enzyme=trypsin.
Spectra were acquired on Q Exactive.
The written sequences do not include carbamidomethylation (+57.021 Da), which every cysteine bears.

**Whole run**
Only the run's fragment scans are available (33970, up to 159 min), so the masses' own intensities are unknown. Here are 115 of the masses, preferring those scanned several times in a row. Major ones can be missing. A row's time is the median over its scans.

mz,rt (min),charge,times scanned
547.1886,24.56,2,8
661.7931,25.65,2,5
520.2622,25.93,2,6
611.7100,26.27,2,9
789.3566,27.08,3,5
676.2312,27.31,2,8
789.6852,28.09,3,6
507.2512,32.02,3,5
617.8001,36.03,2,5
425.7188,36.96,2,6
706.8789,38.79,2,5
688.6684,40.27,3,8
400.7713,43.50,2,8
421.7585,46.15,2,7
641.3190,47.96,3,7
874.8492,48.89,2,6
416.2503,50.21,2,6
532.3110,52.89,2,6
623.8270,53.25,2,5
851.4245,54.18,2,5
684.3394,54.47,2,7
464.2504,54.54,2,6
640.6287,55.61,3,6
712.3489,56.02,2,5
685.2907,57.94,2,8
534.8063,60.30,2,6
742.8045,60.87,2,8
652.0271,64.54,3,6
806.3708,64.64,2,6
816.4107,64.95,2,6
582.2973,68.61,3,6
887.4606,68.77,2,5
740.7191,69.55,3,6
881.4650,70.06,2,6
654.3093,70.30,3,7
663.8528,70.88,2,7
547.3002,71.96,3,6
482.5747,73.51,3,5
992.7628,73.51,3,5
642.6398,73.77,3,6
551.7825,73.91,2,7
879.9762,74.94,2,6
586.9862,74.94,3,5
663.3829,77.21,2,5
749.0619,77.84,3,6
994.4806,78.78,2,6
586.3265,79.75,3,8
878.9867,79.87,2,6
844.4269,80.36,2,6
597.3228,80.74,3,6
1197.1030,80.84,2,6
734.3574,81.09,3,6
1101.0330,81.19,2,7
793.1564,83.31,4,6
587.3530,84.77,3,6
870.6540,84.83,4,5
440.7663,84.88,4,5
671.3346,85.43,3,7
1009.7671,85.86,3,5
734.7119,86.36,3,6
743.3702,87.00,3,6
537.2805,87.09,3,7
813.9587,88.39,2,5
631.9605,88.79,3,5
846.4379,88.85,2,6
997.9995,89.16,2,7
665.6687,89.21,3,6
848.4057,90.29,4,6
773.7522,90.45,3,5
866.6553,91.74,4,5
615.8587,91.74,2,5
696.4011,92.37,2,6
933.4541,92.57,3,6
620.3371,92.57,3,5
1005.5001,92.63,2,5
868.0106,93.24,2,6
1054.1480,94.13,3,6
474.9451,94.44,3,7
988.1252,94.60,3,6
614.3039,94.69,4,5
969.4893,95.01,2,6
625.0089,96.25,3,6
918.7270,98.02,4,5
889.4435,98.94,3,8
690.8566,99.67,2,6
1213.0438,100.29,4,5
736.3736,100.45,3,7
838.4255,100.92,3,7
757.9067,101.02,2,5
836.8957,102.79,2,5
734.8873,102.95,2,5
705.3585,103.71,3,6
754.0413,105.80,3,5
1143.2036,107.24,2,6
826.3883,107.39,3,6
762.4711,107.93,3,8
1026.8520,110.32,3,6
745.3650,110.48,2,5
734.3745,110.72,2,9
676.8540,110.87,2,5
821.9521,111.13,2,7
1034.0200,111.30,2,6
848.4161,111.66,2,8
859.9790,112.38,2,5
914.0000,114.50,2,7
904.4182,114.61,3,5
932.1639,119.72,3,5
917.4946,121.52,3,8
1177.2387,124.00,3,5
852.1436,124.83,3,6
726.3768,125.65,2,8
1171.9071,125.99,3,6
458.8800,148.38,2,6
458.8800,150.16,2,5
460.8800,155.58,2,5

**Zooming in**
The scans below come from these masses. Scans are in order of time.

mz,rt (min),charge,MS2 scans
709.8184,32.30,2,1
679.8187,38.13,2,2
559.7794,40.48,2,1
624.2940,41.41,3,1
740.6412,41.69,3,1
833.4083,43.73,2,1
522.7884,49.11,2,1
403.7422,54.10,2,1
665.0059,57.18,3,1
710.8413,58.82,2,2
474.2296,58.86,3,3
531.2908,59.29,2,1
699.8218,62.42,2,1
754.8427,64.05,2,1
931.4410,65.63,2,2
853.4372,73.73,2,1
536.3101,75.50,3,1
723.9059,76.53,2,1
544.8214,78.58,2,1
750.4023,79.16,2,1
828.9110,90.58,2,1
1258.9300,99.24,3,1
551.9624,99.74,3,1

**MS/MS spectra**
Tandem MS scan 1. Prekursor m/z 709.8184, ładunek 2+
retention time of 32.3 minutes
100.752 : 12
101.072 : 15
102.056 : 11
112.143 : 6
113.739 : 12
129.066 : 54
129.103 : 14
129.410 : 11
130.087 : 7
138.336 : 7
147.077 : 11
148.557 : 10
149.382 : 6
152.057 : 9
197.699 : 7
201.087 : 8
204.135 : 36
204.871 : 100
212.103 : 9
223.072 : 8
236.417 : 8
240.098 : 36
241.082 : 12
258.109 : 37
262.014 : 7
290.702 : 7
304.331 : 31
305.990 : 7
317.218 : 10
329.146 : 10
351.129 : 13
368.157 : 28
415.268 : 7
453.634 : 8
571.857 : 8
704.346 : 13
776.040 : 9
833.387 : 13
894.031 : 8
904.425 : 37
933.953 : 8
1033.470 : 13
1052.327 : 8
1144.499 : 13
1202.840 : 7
Peak assignments: 204.135 is y2 +GK, 317.218 is y3 +L, 704.346 is y6 +EEE, 833.387 is y7 +E, 904.425 is y8 +A, 1033.470 is y9 +E, 258.109 is b2 +EQ, 129.103 is y1-H2O, 130.087 is y1-NH3, 1144.499 is y10-NH3, 240.098 is b2-H2O, 241.082 is b2-NH3, 368.157 is b3-H2O, 102.056 is a1, 329.146 is internal QEA, 101.072 is Q immonium
Candidate: EQQEAEEEELGK [99%]

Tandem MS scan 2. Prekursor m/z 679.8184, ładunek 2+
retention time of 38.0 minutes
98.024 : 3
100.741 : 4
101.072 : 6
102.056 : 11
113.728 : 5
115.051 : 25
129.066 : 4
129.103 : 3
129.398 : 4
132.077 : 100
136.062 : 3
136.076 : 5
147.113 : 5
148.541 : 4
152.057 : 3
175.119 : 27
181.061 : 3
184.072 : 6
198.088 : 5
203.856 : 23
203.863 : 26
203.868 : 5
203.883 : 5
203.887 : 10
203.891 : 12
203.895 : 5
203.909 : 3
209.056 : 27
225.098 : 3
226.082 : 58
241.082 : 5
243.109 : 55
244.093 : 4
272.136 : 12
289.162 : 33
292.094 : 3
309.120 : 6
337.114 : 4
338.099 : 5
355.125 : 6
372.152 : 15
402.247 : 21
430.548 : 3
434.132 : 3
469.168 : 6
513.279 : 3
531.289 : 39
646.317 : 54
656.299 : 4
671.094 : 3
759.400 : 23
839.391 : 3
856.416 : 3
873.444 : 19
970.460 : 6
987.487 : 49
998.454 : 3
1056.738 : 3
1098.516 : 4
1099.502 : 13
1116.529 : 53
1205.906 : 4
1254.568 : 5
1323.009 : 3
Peak assignments: 175.119 is y1 +R, 289.162 is y2 +N, 402.247 is y3 +I, 531.289 is y4 +E, 646.317 is y5 +D, 759.400 is y6 +L, 873.444 is y7 +N, 987.487 is y8 +N, 1116.529 is y9 +E, 243.109 is b2 +NQ, 372.152 is b3 +E, 272.136 is y2-NH3, 513.279 is y4-H2O, 856.416 is y7-NH3, 970.460 is y8-NH3, 1098.516 is y9-H2O, 1099.502 is y9-NH3, 225.098 is b2-H2O, 226.082 is b2-NH3, 355.125 is b3-NH3, 469.168 is b4-NH3, 244.093 is internal EN, 101.072 is Q immonium, 102.056 is E immonium
Candidate: NQENNLDEINR [99%]

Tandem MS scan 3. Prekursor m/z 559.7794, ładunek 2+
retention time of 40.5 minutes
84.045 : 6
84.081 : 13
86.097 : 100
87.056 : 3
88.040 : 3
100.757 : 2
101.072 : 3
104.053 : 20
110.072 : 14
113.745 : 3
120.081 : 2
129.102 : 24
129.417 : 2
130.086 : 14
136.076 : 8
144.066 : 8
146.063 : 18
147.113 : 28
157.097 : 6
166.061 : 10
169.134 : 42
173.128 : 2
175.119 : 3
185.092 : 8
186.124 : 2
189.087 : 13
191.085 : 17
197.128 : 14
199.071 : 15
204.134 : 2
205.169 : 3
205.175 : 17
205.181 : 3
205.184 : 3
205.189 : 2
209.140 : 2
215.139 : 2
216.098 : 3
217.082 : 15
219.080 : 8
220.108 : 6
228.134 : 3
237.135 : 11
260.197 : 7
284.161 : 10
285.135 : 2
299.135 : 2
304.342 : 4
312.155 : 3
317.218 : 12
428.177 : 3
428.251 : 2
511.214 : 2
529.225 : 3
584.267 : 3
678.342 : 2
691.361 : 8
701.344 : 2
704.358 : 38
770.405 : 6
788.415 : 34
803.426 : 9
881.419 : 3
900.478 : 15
Peak assignments: 147.113 is y1 +K, 260.197 is y2 +L, 317.218 is y3 +G, 704.358 is y7, 803.426 is y8 +V, 900.478 is y9 +P, 219.080 is b2 +MS, 129.102 is y1-H2O, 130.086 is y1-NH3, 191.085 is a2, 157.097 is internal SP-CO, 169.134 is internal PV-CO, 185.092 is internal SP, 197.128 is internal PV, 284.161 is internal SPV, 584.267 is internal PVSNAD, 84.081 is K-NH3 immonium, 86.097 is L/I immonium, 87.056 is N immonium, 88.040 is D immonium, 104.053 is M immonium
Candidate: MSPVSNADGLK [99%]

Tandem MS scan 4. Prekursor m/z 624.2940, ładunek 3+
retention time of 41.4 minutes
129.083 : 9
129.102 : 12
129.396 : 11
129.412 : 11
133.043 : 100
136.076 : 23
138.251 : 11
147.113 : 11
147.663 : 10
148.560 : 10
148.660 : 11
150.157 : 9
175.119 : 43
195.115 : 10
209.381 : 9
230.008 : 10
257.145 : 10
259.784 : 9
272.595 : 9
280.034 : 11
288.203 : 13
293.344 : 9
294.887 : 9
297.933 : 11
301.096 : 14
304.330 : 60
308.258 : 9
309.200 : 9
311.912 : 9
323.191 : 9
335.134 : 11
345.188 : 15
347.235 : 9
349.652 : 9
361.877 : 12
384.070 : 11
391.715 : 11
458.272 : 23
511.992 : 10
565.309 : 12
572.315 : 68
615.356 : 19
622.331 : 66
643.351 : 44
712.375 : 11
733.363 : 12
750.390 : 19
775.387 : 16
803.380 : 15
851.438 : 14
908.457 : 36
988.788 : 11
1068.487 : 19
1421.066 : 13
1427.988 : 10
Peak assignments: 175.119 is y1 +R, 288.203 is y2 +I, 565.309 is y4 +YN, 622.331 is y5 +G, 750.390 is y6 +Q, 851.438 is y7 +T, 908.457 is y8 +G, 1068.487 is y9 +C, 345.188 is b3 +RST, 458.272 is b4 +I, 572.315 is b5 +N, 643.351 is b6 +A, 803.380 is b7 +C, 733.363 is y6-NH3, 615.356 is a6, 775.387 is a7, 335.134 is internal GYN, 133.043 is C(cam) immonium, 136.076 is Y immonium
Candidate: RSTINACCGTQGYNIR [99%]

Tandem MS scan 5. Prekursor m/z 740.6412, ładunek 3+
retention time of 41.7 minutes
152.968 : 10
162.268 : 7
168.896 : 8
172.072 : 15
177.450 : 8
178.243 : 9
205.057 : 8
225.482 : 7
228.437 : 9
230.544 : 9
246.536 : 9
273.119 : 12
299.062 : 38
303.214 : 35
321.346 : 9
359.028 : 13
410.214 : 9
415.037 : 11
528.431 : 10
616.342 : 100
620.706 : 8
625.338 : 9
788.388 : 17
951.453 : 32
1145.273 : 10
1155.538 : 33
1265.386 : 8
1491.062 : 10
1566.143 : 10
Peak assignments: 303.214 is y2 +RK, 616.342 is y5 +PTD, 788.388 is y7 +GD, 951.453 is y8 +Y, 1155.538 is y10 +GF, 172.072 is b2 +GN, 273.119 is b3 +T
Candidate: GNTCTANCGEGFYGDPTDRK [90%]

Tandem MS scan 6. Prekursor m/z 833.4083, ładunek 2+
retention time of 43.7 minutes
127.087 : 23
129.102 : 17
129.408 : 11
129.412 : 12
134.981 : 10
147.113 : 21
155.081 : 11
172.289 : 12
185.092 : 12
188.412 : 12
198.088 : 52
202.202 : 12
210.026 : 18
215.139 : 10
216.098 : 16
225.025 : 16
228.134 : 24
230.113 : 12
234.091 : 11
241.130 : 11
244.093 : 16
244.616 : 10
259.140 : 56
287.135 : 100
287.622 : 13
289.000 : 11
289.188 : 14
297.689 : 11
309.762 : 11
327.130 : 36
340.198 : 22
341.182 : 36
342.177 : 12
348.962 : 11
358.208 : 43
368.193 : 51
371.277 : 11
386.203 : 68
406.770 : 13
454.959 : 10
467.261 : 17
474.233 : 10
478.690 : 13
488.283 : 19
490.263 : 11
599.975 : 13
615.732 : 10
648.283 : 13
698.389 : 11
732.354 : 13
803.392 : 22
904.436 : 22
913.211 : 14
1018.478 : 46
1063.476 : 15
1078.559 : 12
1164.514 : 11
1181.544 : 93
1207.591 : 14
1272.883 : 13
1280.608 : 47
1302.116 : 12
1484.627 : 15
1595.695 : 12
Peak assignments: none made
Candidate: unknown

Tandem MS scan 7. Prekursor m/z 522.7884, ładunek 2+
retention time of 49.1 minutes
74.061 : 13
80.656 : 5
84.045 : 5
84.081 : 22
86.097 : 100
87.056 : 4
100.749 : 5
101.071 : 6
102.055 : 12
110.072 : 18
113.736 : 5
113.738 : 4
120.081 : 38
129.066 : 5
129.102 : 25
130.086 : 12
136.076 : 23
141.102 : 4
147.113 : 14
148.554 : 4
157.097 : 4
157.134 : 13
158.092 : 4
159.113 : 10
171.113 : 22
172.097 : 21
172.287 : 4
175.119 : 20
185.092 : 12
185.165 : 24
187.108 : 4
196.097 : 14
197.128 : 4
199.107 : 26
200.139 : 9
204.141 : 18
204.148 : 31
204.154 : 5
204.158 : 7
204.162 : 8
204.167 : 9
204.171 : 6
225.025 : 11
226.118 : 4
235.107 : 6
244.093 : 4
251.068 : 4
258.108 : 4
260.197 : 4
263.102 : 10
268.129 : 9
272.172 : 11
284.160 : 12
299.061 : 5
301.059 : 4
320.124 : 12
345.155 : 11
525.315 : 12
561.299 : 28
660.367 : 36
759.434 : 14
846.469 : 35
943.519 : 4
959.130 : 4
Peak assignments: 175.119 is y1 +R, 561.299 is y5, 660.367 is y6 +V, 759.434 is y7 +V, 846.469 is y8 +S, 943.519 is y9 +P, 199.107 is b2 +TP, 158.092 is y1-NH3, 268.129 is b3-H2O, 74.061 is a1, 171.113 is a2, 284.160 is internal PSV, 84.045 is E-H2O immonium, 86.097 is L/I immonium, 102.055 is E immonium
Candidate: TPSVVSLGER [99%]

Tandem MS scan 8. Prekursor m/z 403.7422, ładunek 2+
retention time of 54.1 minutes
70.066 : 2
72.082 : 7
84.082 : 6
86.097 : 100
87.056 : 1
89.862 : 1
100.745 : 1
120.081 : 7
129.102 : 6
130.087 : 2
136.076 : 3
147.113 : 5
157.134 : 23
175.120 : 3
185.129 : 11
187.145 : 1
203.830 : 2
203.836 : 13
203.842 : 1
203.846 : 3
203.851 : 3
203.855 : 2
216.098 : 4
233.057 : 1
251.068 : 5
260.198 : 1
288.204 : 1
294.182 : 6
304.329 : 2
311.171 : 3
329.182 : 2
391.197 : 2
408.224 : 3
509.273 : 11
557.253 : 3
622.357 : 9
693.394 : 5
Peak assignments: 147.113 is y1 +K, 294.182 is y2 +F, 408.224 is y3 +N, 509.273 is y4 +T, 622.357 is y5 +I, 693.394 is y6 +A, 185.129 is b2 +LA, 129.102 is y1-H2O, 130.087 is y1-NH3, 391.197 is y3-NH3, 157.134 is a2, 216.098 is internal TN, 311.171 is internal ITN-H2O, 329.182 is internal ITN, 84.082 is K-NH3 immonium, 86.097 is L/I immonium, 87.056 is N immonium, 120.081 is F immonium
Candidate: LAITNFK [98%]

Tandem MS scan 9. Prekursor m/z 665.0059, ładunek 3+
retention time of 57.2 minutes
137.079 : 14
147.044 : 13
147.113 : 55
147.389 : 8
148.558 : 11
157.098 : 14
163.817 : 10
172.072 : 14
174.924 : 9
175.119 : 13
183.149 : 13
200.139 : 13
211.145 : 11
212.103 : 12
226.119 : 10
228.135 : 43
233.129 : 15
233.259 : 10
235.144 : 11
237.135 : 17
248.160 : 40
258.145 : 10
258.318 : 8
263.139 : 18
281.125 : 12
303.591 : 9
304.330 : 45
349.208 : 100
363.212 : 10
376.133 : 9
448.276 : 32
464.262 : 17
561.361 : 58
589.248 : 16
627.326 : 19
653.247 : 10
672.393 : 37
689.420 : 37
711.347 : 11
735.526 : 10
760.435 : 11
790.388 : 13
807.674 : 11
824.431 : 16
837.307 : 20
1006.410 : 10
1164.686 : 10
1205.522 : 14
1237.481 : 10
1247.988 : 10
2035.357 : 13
Peak assignments: 147.113 is y1 +K, 248.160 is y2 +T, 349.208 is y3 +T, 448.276 is y4 +V, 561.361 is y5 +L, 689.420 is y6 +Q, 228.135 is b2 +VQ, 464.262 is b4 +VH, 627.326 is b5 +Y, 790.388 is b6 +Y, 1205.522 is b10, 672.393 is y6-NH3, 200.139 is a2, 172.072 is internal GN, 237.135 is internal VH
Candidate: VQVHYYEDGNVQLVTTK [99%]

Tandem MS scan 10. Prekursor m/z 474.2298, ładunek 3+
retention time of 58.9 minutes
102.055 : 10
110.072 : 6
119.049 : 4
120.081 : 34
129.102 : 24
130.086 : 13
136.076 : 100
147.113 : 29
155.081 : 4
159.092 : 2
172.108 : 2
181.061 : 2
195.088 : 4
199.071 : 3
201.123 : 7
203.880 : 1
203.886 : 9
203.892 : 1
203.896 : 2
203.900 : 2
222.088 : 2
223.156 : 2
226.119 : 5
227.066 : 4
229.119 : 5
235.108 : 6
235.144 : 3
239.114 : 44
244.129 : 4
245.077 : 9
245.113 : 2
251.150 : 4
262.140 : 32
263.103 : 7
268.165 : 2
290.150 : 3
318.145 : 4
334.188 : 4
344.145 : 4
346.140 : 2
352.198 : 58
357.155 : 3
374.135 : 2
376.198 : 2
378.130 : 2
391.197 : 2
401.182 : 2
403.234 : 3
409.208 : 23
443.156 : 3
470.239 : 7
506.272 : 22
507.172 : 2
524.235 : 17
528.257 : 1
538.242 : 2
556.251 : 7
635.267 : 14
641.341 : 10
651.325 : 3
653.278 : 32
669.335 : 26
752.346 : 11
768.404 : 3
Peak assignments: 147.113 is y1 +K, 262.140 is y2 +D, 409.208 is y3 +F, 524.235 is y4 +D, 653.278 is y5 +E, 752.346 is y6 +V, 239.114 is b2 +TH, 352.198 is b3 +L, 506.272 is b5 +PG, 669.335 is b6 +Y, 768.404 is b7 +V, 129.102 is y1-H2O, 130.086 is y1-NH3, 244.129 is y2-H2O, 245.113 is y2-NH3, 391.197 is y3-H2O, 635.267 is y5-H2O, 334.188 is b3-H2O, 651.325 is b6-H2O, 641.341 is a6, 155.081 is internal PG, 201.123 is internal VE-CO, 223.156 is internal HL-CO, 227.066 is internal ED-H2O, 229.119 is internal VE, 235.108 is internal DF-CO, 245.077 is internal ED, 251.150 is internal HL, 263.103 is internal DF, 268.165 is internal LPG, 318.145 is internal PGY, 344.145 is internal VED, 378.130 is internal DFD, 507.172 is internal EDFD, 102.055 is E immonium, 110.072 is H immonium, 120.081 is F immonium, 136.076 is Y immonium
Candidate: THLPGYVEDFDK [99%]

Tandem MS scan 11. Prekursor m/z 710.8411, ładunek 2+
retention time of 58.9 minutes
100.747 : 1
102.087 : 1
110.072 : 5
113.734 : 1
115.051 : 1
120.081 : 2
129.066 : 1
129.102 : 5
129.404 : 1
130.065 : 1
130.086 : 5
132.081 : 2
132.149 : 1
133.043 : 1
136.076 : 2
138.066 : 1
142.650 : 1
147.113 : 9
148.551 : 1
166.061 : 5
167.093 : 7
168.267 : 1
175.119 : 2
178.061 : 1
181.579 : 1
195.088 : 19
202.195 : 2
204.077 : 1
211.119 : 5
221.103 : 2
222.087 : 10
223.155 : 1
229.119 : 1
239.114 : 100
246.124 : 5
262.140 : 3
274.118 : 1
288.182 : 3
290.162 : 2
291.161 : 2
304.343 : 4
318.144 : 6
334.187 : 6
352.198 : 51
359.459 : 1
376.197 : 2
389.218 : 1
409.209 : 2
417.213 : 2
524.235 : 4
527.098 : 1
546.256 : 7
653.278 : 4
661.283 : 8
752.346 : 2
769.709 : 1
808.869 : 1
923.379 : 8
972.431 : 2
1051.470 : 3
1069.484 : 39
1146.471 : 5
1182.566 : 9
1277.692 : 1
Same neutral mass as scan 10, at another charge and at about the same time. Recurring here: that scan's b2, b3, y1, y2, y3, y4, y5 and y6.
Peak assignments: 147.113 is y1 +K, 262.140 is y2 +D, 409.209 is y3 +F, 524.235 is y4 +D, 653.278 is y5 +E, 752.346 is y6 +V, 972.431 is y8 +GY, 1069.484 is y9 +P, 1182.566 is y10 +L, 239.114 is b2 +TH, 352.198 is b3 +L, 129.102 is y1-H2O, 130.086 is y1-NH3, 1051.470 is y9-H2O, 221.103 is b2-H2O, 334.187 is b3-H2O, 211.119 is a2, 229.119 is internal VE, 318.144 is internal PGY, 417.213 is internal PGYV, 546.256 is internal PGYVE, 661.283 is internal PGYVED, 110.072 is H immonium, 120.081 is F immonium, 136.076 is Y immonium
Candidate: THLPGYVEDFDK [99%]

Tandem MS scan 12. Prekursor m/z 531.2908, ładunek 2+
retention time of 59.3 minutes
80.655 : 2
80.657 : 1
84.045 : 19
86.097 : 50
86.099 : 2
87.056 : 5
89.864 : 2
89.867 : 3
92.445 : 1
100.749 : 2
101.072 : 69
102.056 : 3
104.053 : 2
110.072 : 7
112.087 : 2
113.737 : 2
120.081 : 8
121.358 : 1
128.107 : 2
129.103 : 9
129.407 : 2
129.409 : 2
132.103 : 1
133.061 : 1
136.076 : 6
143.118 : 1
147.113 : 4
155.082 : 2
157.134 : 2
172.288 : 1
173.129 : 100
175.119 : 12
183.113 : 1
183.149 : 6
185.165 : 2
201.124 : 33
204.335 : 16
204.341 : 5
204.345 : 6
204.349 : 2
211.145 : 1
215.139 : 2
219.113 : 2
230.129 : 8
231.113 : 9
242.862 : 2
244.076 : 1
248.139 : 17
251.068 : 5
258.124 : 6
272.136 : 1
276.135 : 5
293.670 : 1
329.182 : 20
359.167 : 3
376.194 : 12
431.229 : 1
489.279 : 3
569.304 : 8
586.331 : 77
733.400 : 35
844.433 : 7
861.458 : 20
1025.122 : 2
Peak assignments: 175.119 is y1 +R, 376.194 is y3 +SN, 489.279 is y4 +I, 586.331 is y5 +P, 293.670 is y5++, 733.400 is y6 +F, 861.458 is y7 +Q, 431.229 is y7++, 201.124 is b2 +SI, 329.182 is b3 +Q, 272.136 is y2-NH3, 359.167 is y3-NH3, 569.304 is y5-NH3, 844.433 is y7-NH3, 183.113 is b2-H2O, 173.129 is a2, 183.149 is internal PI-CO, 211.145 is internal PI, 248.139 is internal QF-CO, 276.135 is internal QF, 84.045 is Q-NH3 immonium, 86.097 is L/I immonium, 87.056 is N immonium, 101.072 is Q immonium, 112.087 is R-NH3 immonium, 120.081 is F immonium
Candidate: SIQFPISNR [99%]

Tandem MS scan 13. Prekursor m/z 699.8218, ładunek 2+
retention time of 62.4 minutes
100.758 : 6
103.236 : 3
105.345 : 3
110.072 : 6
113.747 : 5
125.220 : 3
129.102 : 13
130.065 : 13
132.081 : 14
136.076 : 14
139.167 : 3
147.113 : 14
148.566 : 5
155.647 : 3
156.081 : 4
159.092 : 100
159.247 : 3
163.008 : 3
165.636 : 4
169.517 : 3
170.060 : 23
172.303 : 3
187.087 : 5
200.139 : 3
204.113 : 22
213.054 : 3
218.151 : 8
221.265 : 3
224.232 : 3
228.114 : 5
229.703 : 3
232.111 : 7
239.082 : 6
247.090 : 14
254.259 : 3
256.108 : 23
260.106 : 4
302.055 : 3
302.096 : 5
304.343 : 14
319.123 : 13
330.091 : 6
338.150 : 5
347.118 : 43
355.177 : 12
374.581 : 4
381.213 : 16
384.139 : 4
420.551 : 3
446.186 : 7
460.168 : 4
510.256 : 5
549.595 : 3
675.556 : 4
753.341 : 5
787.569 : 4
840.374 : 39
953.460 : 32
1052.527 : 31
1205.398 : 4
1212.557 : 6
Peak assignments: 147.113 is y1 +K, 218.151 is y2 +A, 381.213 is y3 +Y, 510.256 is y4 +E, 753.341 is y6 +DQ, 840.374 is y7 +S, 953.460 is y8 +L, 1052.527 is y9 +V, 1212.557 is y10 +C, 347.118 is b2 +WC, 446.186 is b3 +V, 129.102 is y1-H2O, 200.139 is y2-H2O, 319.123 is a2, 232.111 is internal CV-CO, 260.106 is internal CV, 460.168 is internal SDQE, 136.076 is Y immonium, 159.092 is W immonium
Candidate: WCVLSDQEYAK [99%]

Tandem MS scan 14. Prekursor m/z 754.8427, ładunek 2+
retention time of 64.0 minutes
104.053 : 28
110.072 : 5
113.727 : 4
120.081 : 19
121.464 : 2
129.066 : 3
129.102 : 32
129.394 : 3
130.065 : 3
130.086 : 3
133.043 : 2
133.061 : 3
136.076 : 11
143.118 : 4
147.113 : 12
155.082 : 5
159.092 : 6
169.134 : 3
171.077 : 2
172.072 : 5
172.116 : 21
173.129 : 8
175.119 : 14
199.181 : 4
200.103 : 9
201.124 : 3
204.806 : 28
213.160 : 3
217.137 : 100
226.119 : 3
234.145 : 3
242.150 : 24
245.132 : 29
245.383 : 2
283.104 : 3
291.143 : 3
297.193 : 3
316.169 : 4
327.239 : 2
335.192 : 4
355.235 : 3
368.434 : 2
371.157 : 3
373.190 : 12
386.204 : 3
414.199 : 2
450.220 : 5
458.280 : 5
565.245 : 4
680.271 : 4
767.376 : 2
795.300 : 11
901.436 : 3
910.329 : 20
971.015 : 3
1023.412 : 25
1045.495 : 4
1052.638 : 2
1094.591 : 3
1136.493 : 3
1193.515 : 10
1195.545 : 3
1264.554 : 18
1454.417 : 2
Peak assignments: 147.113 is y1 +K, 234.145 is y2 +S, 335.192 is y3 +T, 450.220 is y4 +D, 565.245 is y5 +D, 680.271 is y6 +D, 795.300 is y7 +D, 910.329 is y8 +D, 1023.412 is y9 +L, 1136.493 is y10 +L, 1193.515 is y11 +G, 1264.554 is y12 +A, 245.132 is b2 +MI, 316.169 is b3 +A, 373.190 is b4 +G, 129.102 is y1-H2O, 130.086 is y1-NH3, 217.137 is a2, 129.066 is internal AG, 242.150 is internal IAG, 355.235 is internal IAGL, 104.053 is M immonium
Candidate: MIAGLLDDDDDTSK [99%]

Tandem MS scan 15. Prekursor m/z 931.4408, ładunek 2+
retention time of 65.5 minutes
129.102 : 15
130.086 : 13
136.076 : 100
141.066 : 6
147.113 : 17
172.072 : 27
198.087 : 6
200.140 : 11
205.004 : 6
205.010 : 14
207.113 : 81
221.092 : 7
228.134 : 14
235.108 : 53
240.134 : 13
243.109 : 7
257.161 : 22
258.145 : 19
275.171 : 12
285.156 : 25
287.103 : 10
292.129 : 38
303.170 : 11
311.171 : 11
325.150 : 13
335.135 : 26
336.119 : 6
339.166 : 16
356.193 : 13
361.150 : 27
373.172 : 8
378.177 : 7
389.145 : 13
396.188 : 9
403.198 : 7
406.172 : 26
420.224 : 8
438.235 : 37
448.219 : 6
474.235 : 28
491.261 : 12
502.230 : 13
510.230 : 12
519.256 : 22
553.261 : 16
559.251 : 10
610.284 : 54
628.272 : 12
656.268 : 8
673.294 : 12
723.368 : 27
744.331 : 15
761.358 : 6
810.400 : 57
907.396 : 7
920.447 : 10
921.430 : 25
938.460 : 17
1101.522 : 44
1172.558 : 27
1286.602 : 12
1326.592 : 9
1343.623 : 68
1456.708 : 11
Peak assignments: 147.113 is y1 +K, 275.171 is y2 +Q, 438.235 is y3 +Y, 553.261 is y4 +D, 610.284 is y5 +G, 723.368 is y6 +L, 810.400 is y7 +S, 938.460 is y8 +Q, 1101.522 is y9 +Y, 1172.558 is y10 +A, 1286.602 is y11 +N, 1343.623 is y12 +G, 1456.708 is y13 +L, 235.108 is b2 +AY, 292.129 is b3 +G, 406.172 is b4 +N, 519.256 is b5 +L, 761.358 is b8 +GNA, 129.102 is y1-H2O, 130.086 is y1-NH3, 257.161 is y2-H2O, 258.145 is y2-NH3, 420.224 is y3-H2O, 920.447 is y8-H2O, 921.430 is y8-NH3, 1326.592 is y12-NH3, 389.145 is b4-NH3, 502.230 is b5-NH3, 559.251 is b6-NH3, 673.294 is b7-NH3, 744.331 is b8-NH3, 907.396 is b9-NH3, 207.113 is a2, 378.177 is a4, 491.261 is a5, 172.072 is internal GN, 200.140 is internal NL-CO, 221.092 is internal YG, 228.134 is internal NL, 243.109 is internal GNA, 285.156 is internal GNL, 335.135 is internal YGN, 336.119 is internal GDY, 356.193 is internal LGNA, 373.172 is internal SLGD, 448.219 is internal YGNL, 136.076 is Y immonium
Candidate: AYGNLGNAYQSLGDYQK [99%]

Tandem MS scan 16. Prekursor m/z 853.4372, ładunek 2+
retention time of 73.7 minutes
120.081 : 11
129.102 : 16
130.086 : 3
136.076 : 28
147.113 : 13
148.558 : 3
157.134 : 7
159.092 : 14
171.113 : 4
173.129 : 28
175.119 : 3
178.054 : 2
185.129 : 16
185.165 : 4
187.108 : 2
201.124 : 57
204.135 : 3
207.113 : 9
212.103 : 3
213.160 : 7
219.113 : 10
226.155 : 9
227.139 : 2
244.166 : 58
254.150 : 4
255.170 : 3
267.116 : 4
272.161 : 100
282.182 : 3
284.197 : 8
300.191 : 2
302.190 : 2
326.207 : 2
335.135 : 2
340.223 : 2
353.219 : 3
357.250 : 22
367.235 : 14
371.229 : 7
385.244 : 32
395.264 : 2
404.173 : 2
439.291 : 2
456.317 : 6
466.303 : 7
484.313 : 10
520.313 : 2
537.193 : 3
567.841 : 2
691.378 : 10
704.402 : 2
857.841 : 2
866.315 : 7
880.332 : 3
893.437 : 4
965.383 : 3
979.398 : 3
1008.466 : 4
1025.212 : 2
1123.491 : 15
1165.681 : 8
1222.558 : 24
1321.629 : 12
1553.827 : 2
Peak assignments: 147.113 is y1 +K, 244.166 is y2 +P, 357.250 is y3 +I, 520.313 is y4 +Y, 691.378 is y6 +GN, 893.437 is y8 +SD, 1008.466 is y9 +D, 1123.491 is y10 +D, 1222.558 is y11 +V, 1321.629 is y12 +V, 201.124 is b2 +SL, 272.161 is b3 +A, 385.244 is b4 +L, 484.313 is b5 +V, 129.102 is y1-H2O, 130.086 is y1-NH3, 226.155 is y2-H2O, 227.139 is y2-NH3, 340.223 is y3-NH3, 254.150 is b3-H2O, 367.235 is b4-H2O, 466.303 is b5-H2O, 173.129 is a2, 456.317 is a5, 157.134 is internal LA-CO, 185.129 is internal LA, 185.165 is internal LV-CO, 213.160 is internal LV, 284.197 is internal ALV, 335.135 is internal GNY, 136.076 is Y immonium
Candidate: SLALVVDDSDGNYIPK [99%]

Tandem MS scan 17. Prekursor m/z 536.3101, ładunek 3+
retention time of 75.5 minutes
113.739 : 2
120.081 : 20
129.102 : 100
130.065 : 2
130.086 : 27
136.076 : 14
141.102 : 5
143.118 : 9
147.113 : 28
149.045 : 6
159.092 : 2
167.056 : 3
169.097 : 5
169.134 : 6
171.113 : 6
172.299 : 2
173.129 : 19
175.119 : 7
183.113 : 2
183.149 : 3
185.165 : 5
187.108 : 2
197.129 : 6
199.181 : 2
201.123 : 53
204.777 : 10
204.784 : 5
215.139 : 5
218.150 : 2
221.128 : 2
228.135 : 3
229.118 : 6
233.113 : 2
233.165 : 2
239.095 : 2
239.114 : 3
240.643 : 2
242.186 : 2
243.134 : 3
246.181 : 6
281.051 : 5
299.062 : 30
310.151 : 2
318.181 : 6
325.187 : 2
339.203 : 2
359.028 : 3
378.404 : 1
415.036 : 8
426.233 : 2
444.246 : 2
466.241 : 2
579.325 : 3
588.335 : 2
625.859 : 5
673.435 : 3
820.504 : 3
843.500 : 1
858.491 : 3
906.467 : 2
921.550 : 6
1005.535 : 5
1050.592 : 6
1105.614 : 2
Peak assignments: 147.113 is y1 +K, 246.181 is y2 +V, 173.129 is y3++ +V, 673.435 is y6 +TRA, 820.504 is y7 +F, 921.550 is y8 +T, 1050.592 is y9 +E, 625.859 is y11++ +SI, 229.118 is b2 +DL, 444.246 is b4 +KS, 129.102 is y1-H2O, 130.086 is y1-NH3, 339.203 is b3-H2O, 426.233 is b4-H2O, 201.123 is a2, 120.081 is F immonium
Candidate: DLKSIETFTRAVVK [99%]

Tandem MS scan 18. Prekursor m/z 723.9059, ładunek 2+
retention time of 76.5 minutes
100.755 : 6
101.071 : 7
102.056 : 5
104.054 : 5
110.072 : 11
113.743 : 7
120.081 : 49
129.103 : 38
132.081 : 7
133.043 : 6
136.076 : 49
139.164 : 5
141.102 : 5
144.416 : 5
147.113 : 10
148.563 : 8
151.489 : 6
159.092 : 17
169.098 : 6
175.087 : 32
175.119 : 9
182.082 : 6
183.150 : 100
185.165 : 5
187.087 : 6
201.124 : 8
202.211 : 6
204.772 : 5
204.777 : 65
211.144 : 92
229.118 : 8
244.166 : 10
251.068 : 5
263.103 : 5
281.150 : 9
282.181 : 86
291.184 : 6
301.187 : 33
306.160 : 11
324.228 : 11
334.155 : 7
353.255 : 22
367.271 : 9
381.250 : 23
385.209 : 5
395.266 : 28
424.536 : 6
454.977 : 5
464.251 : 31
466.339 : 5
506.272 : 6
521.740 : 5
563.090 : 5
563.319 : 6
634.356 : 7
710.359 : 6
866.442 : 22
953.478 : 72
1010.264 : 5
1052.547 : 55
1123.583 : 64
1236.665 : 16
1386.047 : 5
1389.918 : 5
Peak assignments: 147.113 is y1 +K, 244.166 is y2 +P, 301.187 is y3 +G, 464.251 is y4 +Y, 563.319 is y5 +V, 634.356 is y6 +A, 866.442 is y8 +TM, 953.478 is y9 +S, 1052.547 is y10 +V, 1123.583 is y11 +A, 1236.665 is y12 +L, 211.144 is b2 +LP, 324.228 is b3 +L, 395.266 is b4 +A, 129.103 is y1-H2O, 183.150 is a2, 367.271 is a4, 282.181 is internal PLA, 381.250 is internal PLAV, 104.054 is M immonium, 136.076 is Y immonium
Candidate: LPLAVSTMAVYGPK [99%]

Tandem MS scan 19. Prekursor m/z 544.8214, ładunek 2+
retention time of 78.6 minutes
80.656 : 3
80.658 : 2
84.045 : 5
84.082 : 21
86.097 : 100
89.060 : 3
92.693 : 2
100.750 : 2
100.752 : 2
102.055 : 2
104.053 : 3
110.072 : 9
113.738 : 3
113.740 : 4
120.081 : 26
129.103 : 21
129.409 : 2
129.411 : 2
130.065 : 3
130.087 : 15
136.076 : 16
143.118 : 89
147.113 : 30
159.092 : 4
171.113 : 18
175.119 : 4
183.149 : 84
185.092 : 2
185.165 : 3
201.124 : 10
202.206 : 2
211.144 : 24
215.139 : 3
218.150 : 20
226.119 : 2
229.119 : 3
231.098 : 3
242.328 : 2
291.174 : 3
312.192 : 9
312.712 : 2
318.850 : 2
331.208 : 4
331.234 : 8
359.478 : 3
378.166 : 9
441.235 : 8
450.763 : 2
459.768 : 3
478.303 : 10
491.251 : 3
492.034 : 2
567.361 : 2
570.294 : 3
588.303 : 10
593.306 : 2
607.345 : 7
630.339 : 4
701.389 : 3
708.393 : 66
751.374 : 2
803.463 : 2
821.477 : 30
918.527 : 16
Peak assignments: 147.113 is y1 +K, 218.150 is y2 +A, 331.234 is y3 +L, 478.303 is y4 +F, 607.345 is y5 +E, 708.393 is y6 +T, 821.477 is y7 +L, 918.527 is y8 +P, 459.768 is y8++, 171.113 is b2 +AV, 129.103 is y1-H2O, 130.087 is y1-NH3, 201.124 is y2-NH3, 803.463 is y7-H2O, 450.763 is y8-H2O++, 143.118 is a2, 183.149 is internal PL-CO, 211.144 is internal PL, 215.139 is internal LT, 231.098 is internal TE, 312.192 is internal PLT, 378.166 is internal TEF, 441.235 is internal PLTE, 491.251 is internal LTEF, 588.303 is internal PLTEF, 701.389 is internal PLTEFL, 84.045 is E-H2O immonium, 84.082 is K-NH3 immonium, 86.097 is L/I immonium, 102.055 is E immonium, 120.081 is F immonium
Candidate: AVPLTEFLAK [99%]

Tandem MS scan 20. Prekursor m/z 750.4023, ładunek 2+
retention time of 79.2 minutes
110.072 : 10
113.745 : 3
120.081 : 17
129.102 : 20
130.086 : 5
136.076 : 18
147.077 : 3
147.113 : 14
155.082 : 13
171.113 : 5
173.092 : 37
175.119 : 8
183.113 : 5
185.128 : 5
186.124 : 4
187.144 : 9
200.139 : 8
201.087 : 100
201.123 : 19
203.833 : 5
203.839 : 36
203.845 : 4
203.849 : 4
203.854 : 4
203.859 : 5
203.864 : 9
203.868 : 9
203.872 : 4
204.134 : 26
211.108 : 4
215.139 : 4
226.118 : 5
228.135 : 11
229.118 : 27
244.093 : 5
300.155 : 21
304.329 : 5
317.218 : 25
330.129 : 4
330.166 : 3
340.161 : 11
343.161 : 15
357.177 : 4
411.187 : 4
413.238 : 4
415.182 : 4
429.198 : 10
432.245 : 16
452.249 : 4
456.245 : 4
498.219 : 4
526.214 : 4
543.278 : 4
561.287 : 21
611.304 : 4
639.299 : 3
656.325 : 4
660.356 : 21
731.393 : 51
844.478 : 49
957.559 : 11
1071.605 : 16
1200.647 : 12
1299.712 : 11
Peak assignments: 147.113 is y1 +K, 204.134 is y2 +G, 317.218 is y3 +L, 432.245 is y4 +D, 561.287 is y5 +E, 660.356 is y6 +V, 731.393 is y7 +A, 844.478 is y8 +L, 957.559 is y9 +L, 1071.605 is y10 +N, 1200.647 is y11 +E, 1299.712 is y12 +V, 201.087 is b2 +AE, 300.155 is b3 +V, 429.198 is b4 +E, 656.325 is b6 +NL, 129.102 is y1-H2O, 130.086 is y1-NH3, 186.124 is y2-H2O, 543.278 is y5-H2O, 411.187 is b4-H2O, 526.214 is b5-NH3, 639.299 is b6-NH3, 173.092 is a2, 171.113 is internal AV, 185.128 is internal LA, 200.139 is internal NL-CO, 201.123 is internal EV-CO, 211.108 is internal EV-H2O, 228.135 is internal NL, 229.118 is internal EV, 244.093 is internal EN, 343.161 is internal VEN, 357.177 is internal ENL, 413.238 is internal LAVE, 415.182 is internal AVED, 456.245 is internal VENL
Candidate: AEVENLLAVEDLGK [99%]

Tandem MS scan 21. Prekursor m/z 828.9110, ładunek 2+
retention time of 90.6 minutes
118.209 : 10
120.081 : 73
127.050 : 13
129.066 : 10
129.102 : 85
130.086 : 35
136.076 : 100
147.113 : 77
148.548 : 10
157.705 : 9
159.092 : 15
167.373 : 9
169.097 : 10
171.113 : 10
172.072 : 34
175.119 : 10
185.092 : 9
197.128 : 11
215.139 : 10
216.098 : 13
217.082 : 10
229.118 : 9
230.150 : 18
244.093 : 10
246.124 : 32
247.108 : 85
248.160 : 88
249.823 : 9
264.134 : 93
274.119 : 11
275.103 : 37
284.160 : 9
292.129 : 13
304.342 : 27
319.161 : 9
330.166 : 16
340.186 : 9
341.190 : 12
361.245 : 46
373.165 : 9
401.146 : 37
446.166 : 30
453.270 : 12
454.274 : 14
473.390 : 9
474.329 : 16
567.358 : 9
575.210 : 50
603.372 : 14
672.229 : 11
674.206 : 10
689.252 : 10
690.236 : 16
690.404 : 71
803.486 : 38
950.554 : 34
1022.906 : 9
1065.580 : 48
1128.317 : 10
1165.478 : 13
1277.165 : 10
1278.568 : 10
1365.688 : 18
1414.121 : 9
Peak assignments: 147.113 is y1 +K, 248.160 is y2 +T, 361.245 is y3 +I, 474.329 is y4 +L, 603.372 is y5 +E, 690.404 is y6 +S, 803.486 is y7 +L, 950.554 is y8 +F, 1065.580 is y9 +D, 1365.688 is y12 +GNE, 292.129 is b2 +QY, 129.102 is y1-H2O, 130.086 is y1-NH3, 230.150 is y2-H2O, 274.119 is b2-H2O, 275.103 is b2-NH3, 446.166 is b4-NH3, 575.210 is b5-NH3, 689.252 is b6-H2O, 690.236 is b6-NH3, 1165.478 is b10-H2O, 1278.568 is b11-H2O, 264.134 is a2, 172.072 is internal GN, 197.128 is internal IT-H2O, 215.139 is internal IT, 216.098 is internal NE-CO, 217.082 is internal SE, 244.093 is internal NE, 330.166 is internal LSE, 120.081 is F immonium, 136.076 is Y immonium
Candidate: QYGNEDFLSELITK [99%]

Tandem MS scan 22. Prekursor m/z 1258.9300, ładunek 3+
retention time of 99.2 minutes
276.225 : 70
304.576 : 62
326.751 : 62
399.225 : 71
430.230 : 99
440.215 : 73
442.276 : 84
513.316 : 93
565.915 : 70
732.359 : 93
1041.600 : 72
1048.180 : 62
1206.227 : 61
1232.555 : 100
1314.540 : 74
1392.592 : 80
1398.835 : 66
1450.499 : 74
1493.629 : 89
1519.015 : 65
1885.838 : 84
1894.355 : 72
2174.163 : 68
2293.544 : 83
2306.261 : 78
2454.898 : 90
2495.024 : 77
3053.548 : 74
Peak assignments: 442.276 is y4, 513.316 is y5 +A, 1232.555 is y11, 1392.592 is y12 +C, 1493.629 is y13 +T, 430.230 is b4, 399.225 is internal DGIL
Candidate: TLQSLIEDGILVPHAISCTCATCCDDDTLAGPIR at M+2 [60%]

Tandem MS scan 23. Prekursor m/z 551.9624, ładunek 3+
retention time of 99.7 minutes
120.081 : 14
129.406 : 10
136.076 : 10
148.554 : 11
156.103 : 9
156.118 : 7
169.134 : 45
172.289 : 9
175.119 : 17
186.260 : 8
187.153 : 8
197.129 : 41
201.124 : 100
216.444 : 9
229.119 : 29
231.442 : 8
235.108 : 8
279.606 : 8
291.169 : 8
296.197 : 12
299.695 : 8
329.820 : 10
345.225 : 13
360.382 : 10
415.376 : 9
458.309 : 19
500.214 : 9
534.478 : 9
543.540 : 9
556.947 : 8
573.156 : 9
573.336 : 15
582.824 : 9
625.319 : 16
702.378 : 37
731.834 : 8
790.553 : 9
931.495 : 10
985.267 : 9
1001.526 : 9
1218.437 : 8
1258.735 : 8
Peak assignments: 175.119 is y1 +R, 345.225 is y3 +VA, 458.309 is y4 +L, 573.336 is y5 +D, 702.378 is y6 +E, 1001.526 is y9 +AEV, 229.119 is b2 +DI, 201.124 is a2, 296.197 is internal PVV, 625.319 is internal PVVEAE
Candidate: DIPVVEAEVEDLVAR [99%]

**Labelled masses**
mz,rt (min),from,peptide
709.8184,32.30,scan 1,EQQEAEEEELGK
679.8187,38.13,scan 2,NQENNLDEINR
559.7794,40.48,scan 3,MSPVSNADGLK
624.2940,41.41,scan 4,RSTINACCGTQGYNIR
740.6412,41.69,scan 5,GNTCTANCGEGFYGDPTDRK
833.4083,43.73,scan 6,unlabelled
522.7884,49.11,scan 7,TPSVVSLGER
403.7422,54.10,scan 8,LAITNFK
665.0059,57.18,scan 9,VQVHYYEDGNVQLVTTK
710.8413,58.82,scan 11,THLPGYVEDFDK
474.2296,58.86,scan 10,THLPGYVEDFDK
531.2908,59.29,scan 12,SIQFPISNR
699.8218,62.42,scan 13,WCVLSDQEYAK
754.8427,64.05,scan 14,MIAGLLDDDDDTSK
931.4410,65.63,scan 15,AYGNLGNAYQSLGDYQK
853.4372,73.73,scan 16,SLALVVDDSDGNYIPK
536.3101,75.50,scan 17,DLKSIETFTRAVVK
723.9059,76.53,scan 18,LPLAVSTMAVYGPK
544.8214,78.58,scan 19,AVPLTEFLAK
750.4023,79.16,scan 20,AEVENLLAVEDLGK
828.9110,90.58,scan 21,QYGNEDFLSELITK
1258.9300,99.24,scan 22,TLQSLIEDGILVPHAISCTCATCCDDDTLAGPIR at M+2 (uncertain)
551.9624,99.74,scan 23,DIPVVEAEVEDLVAR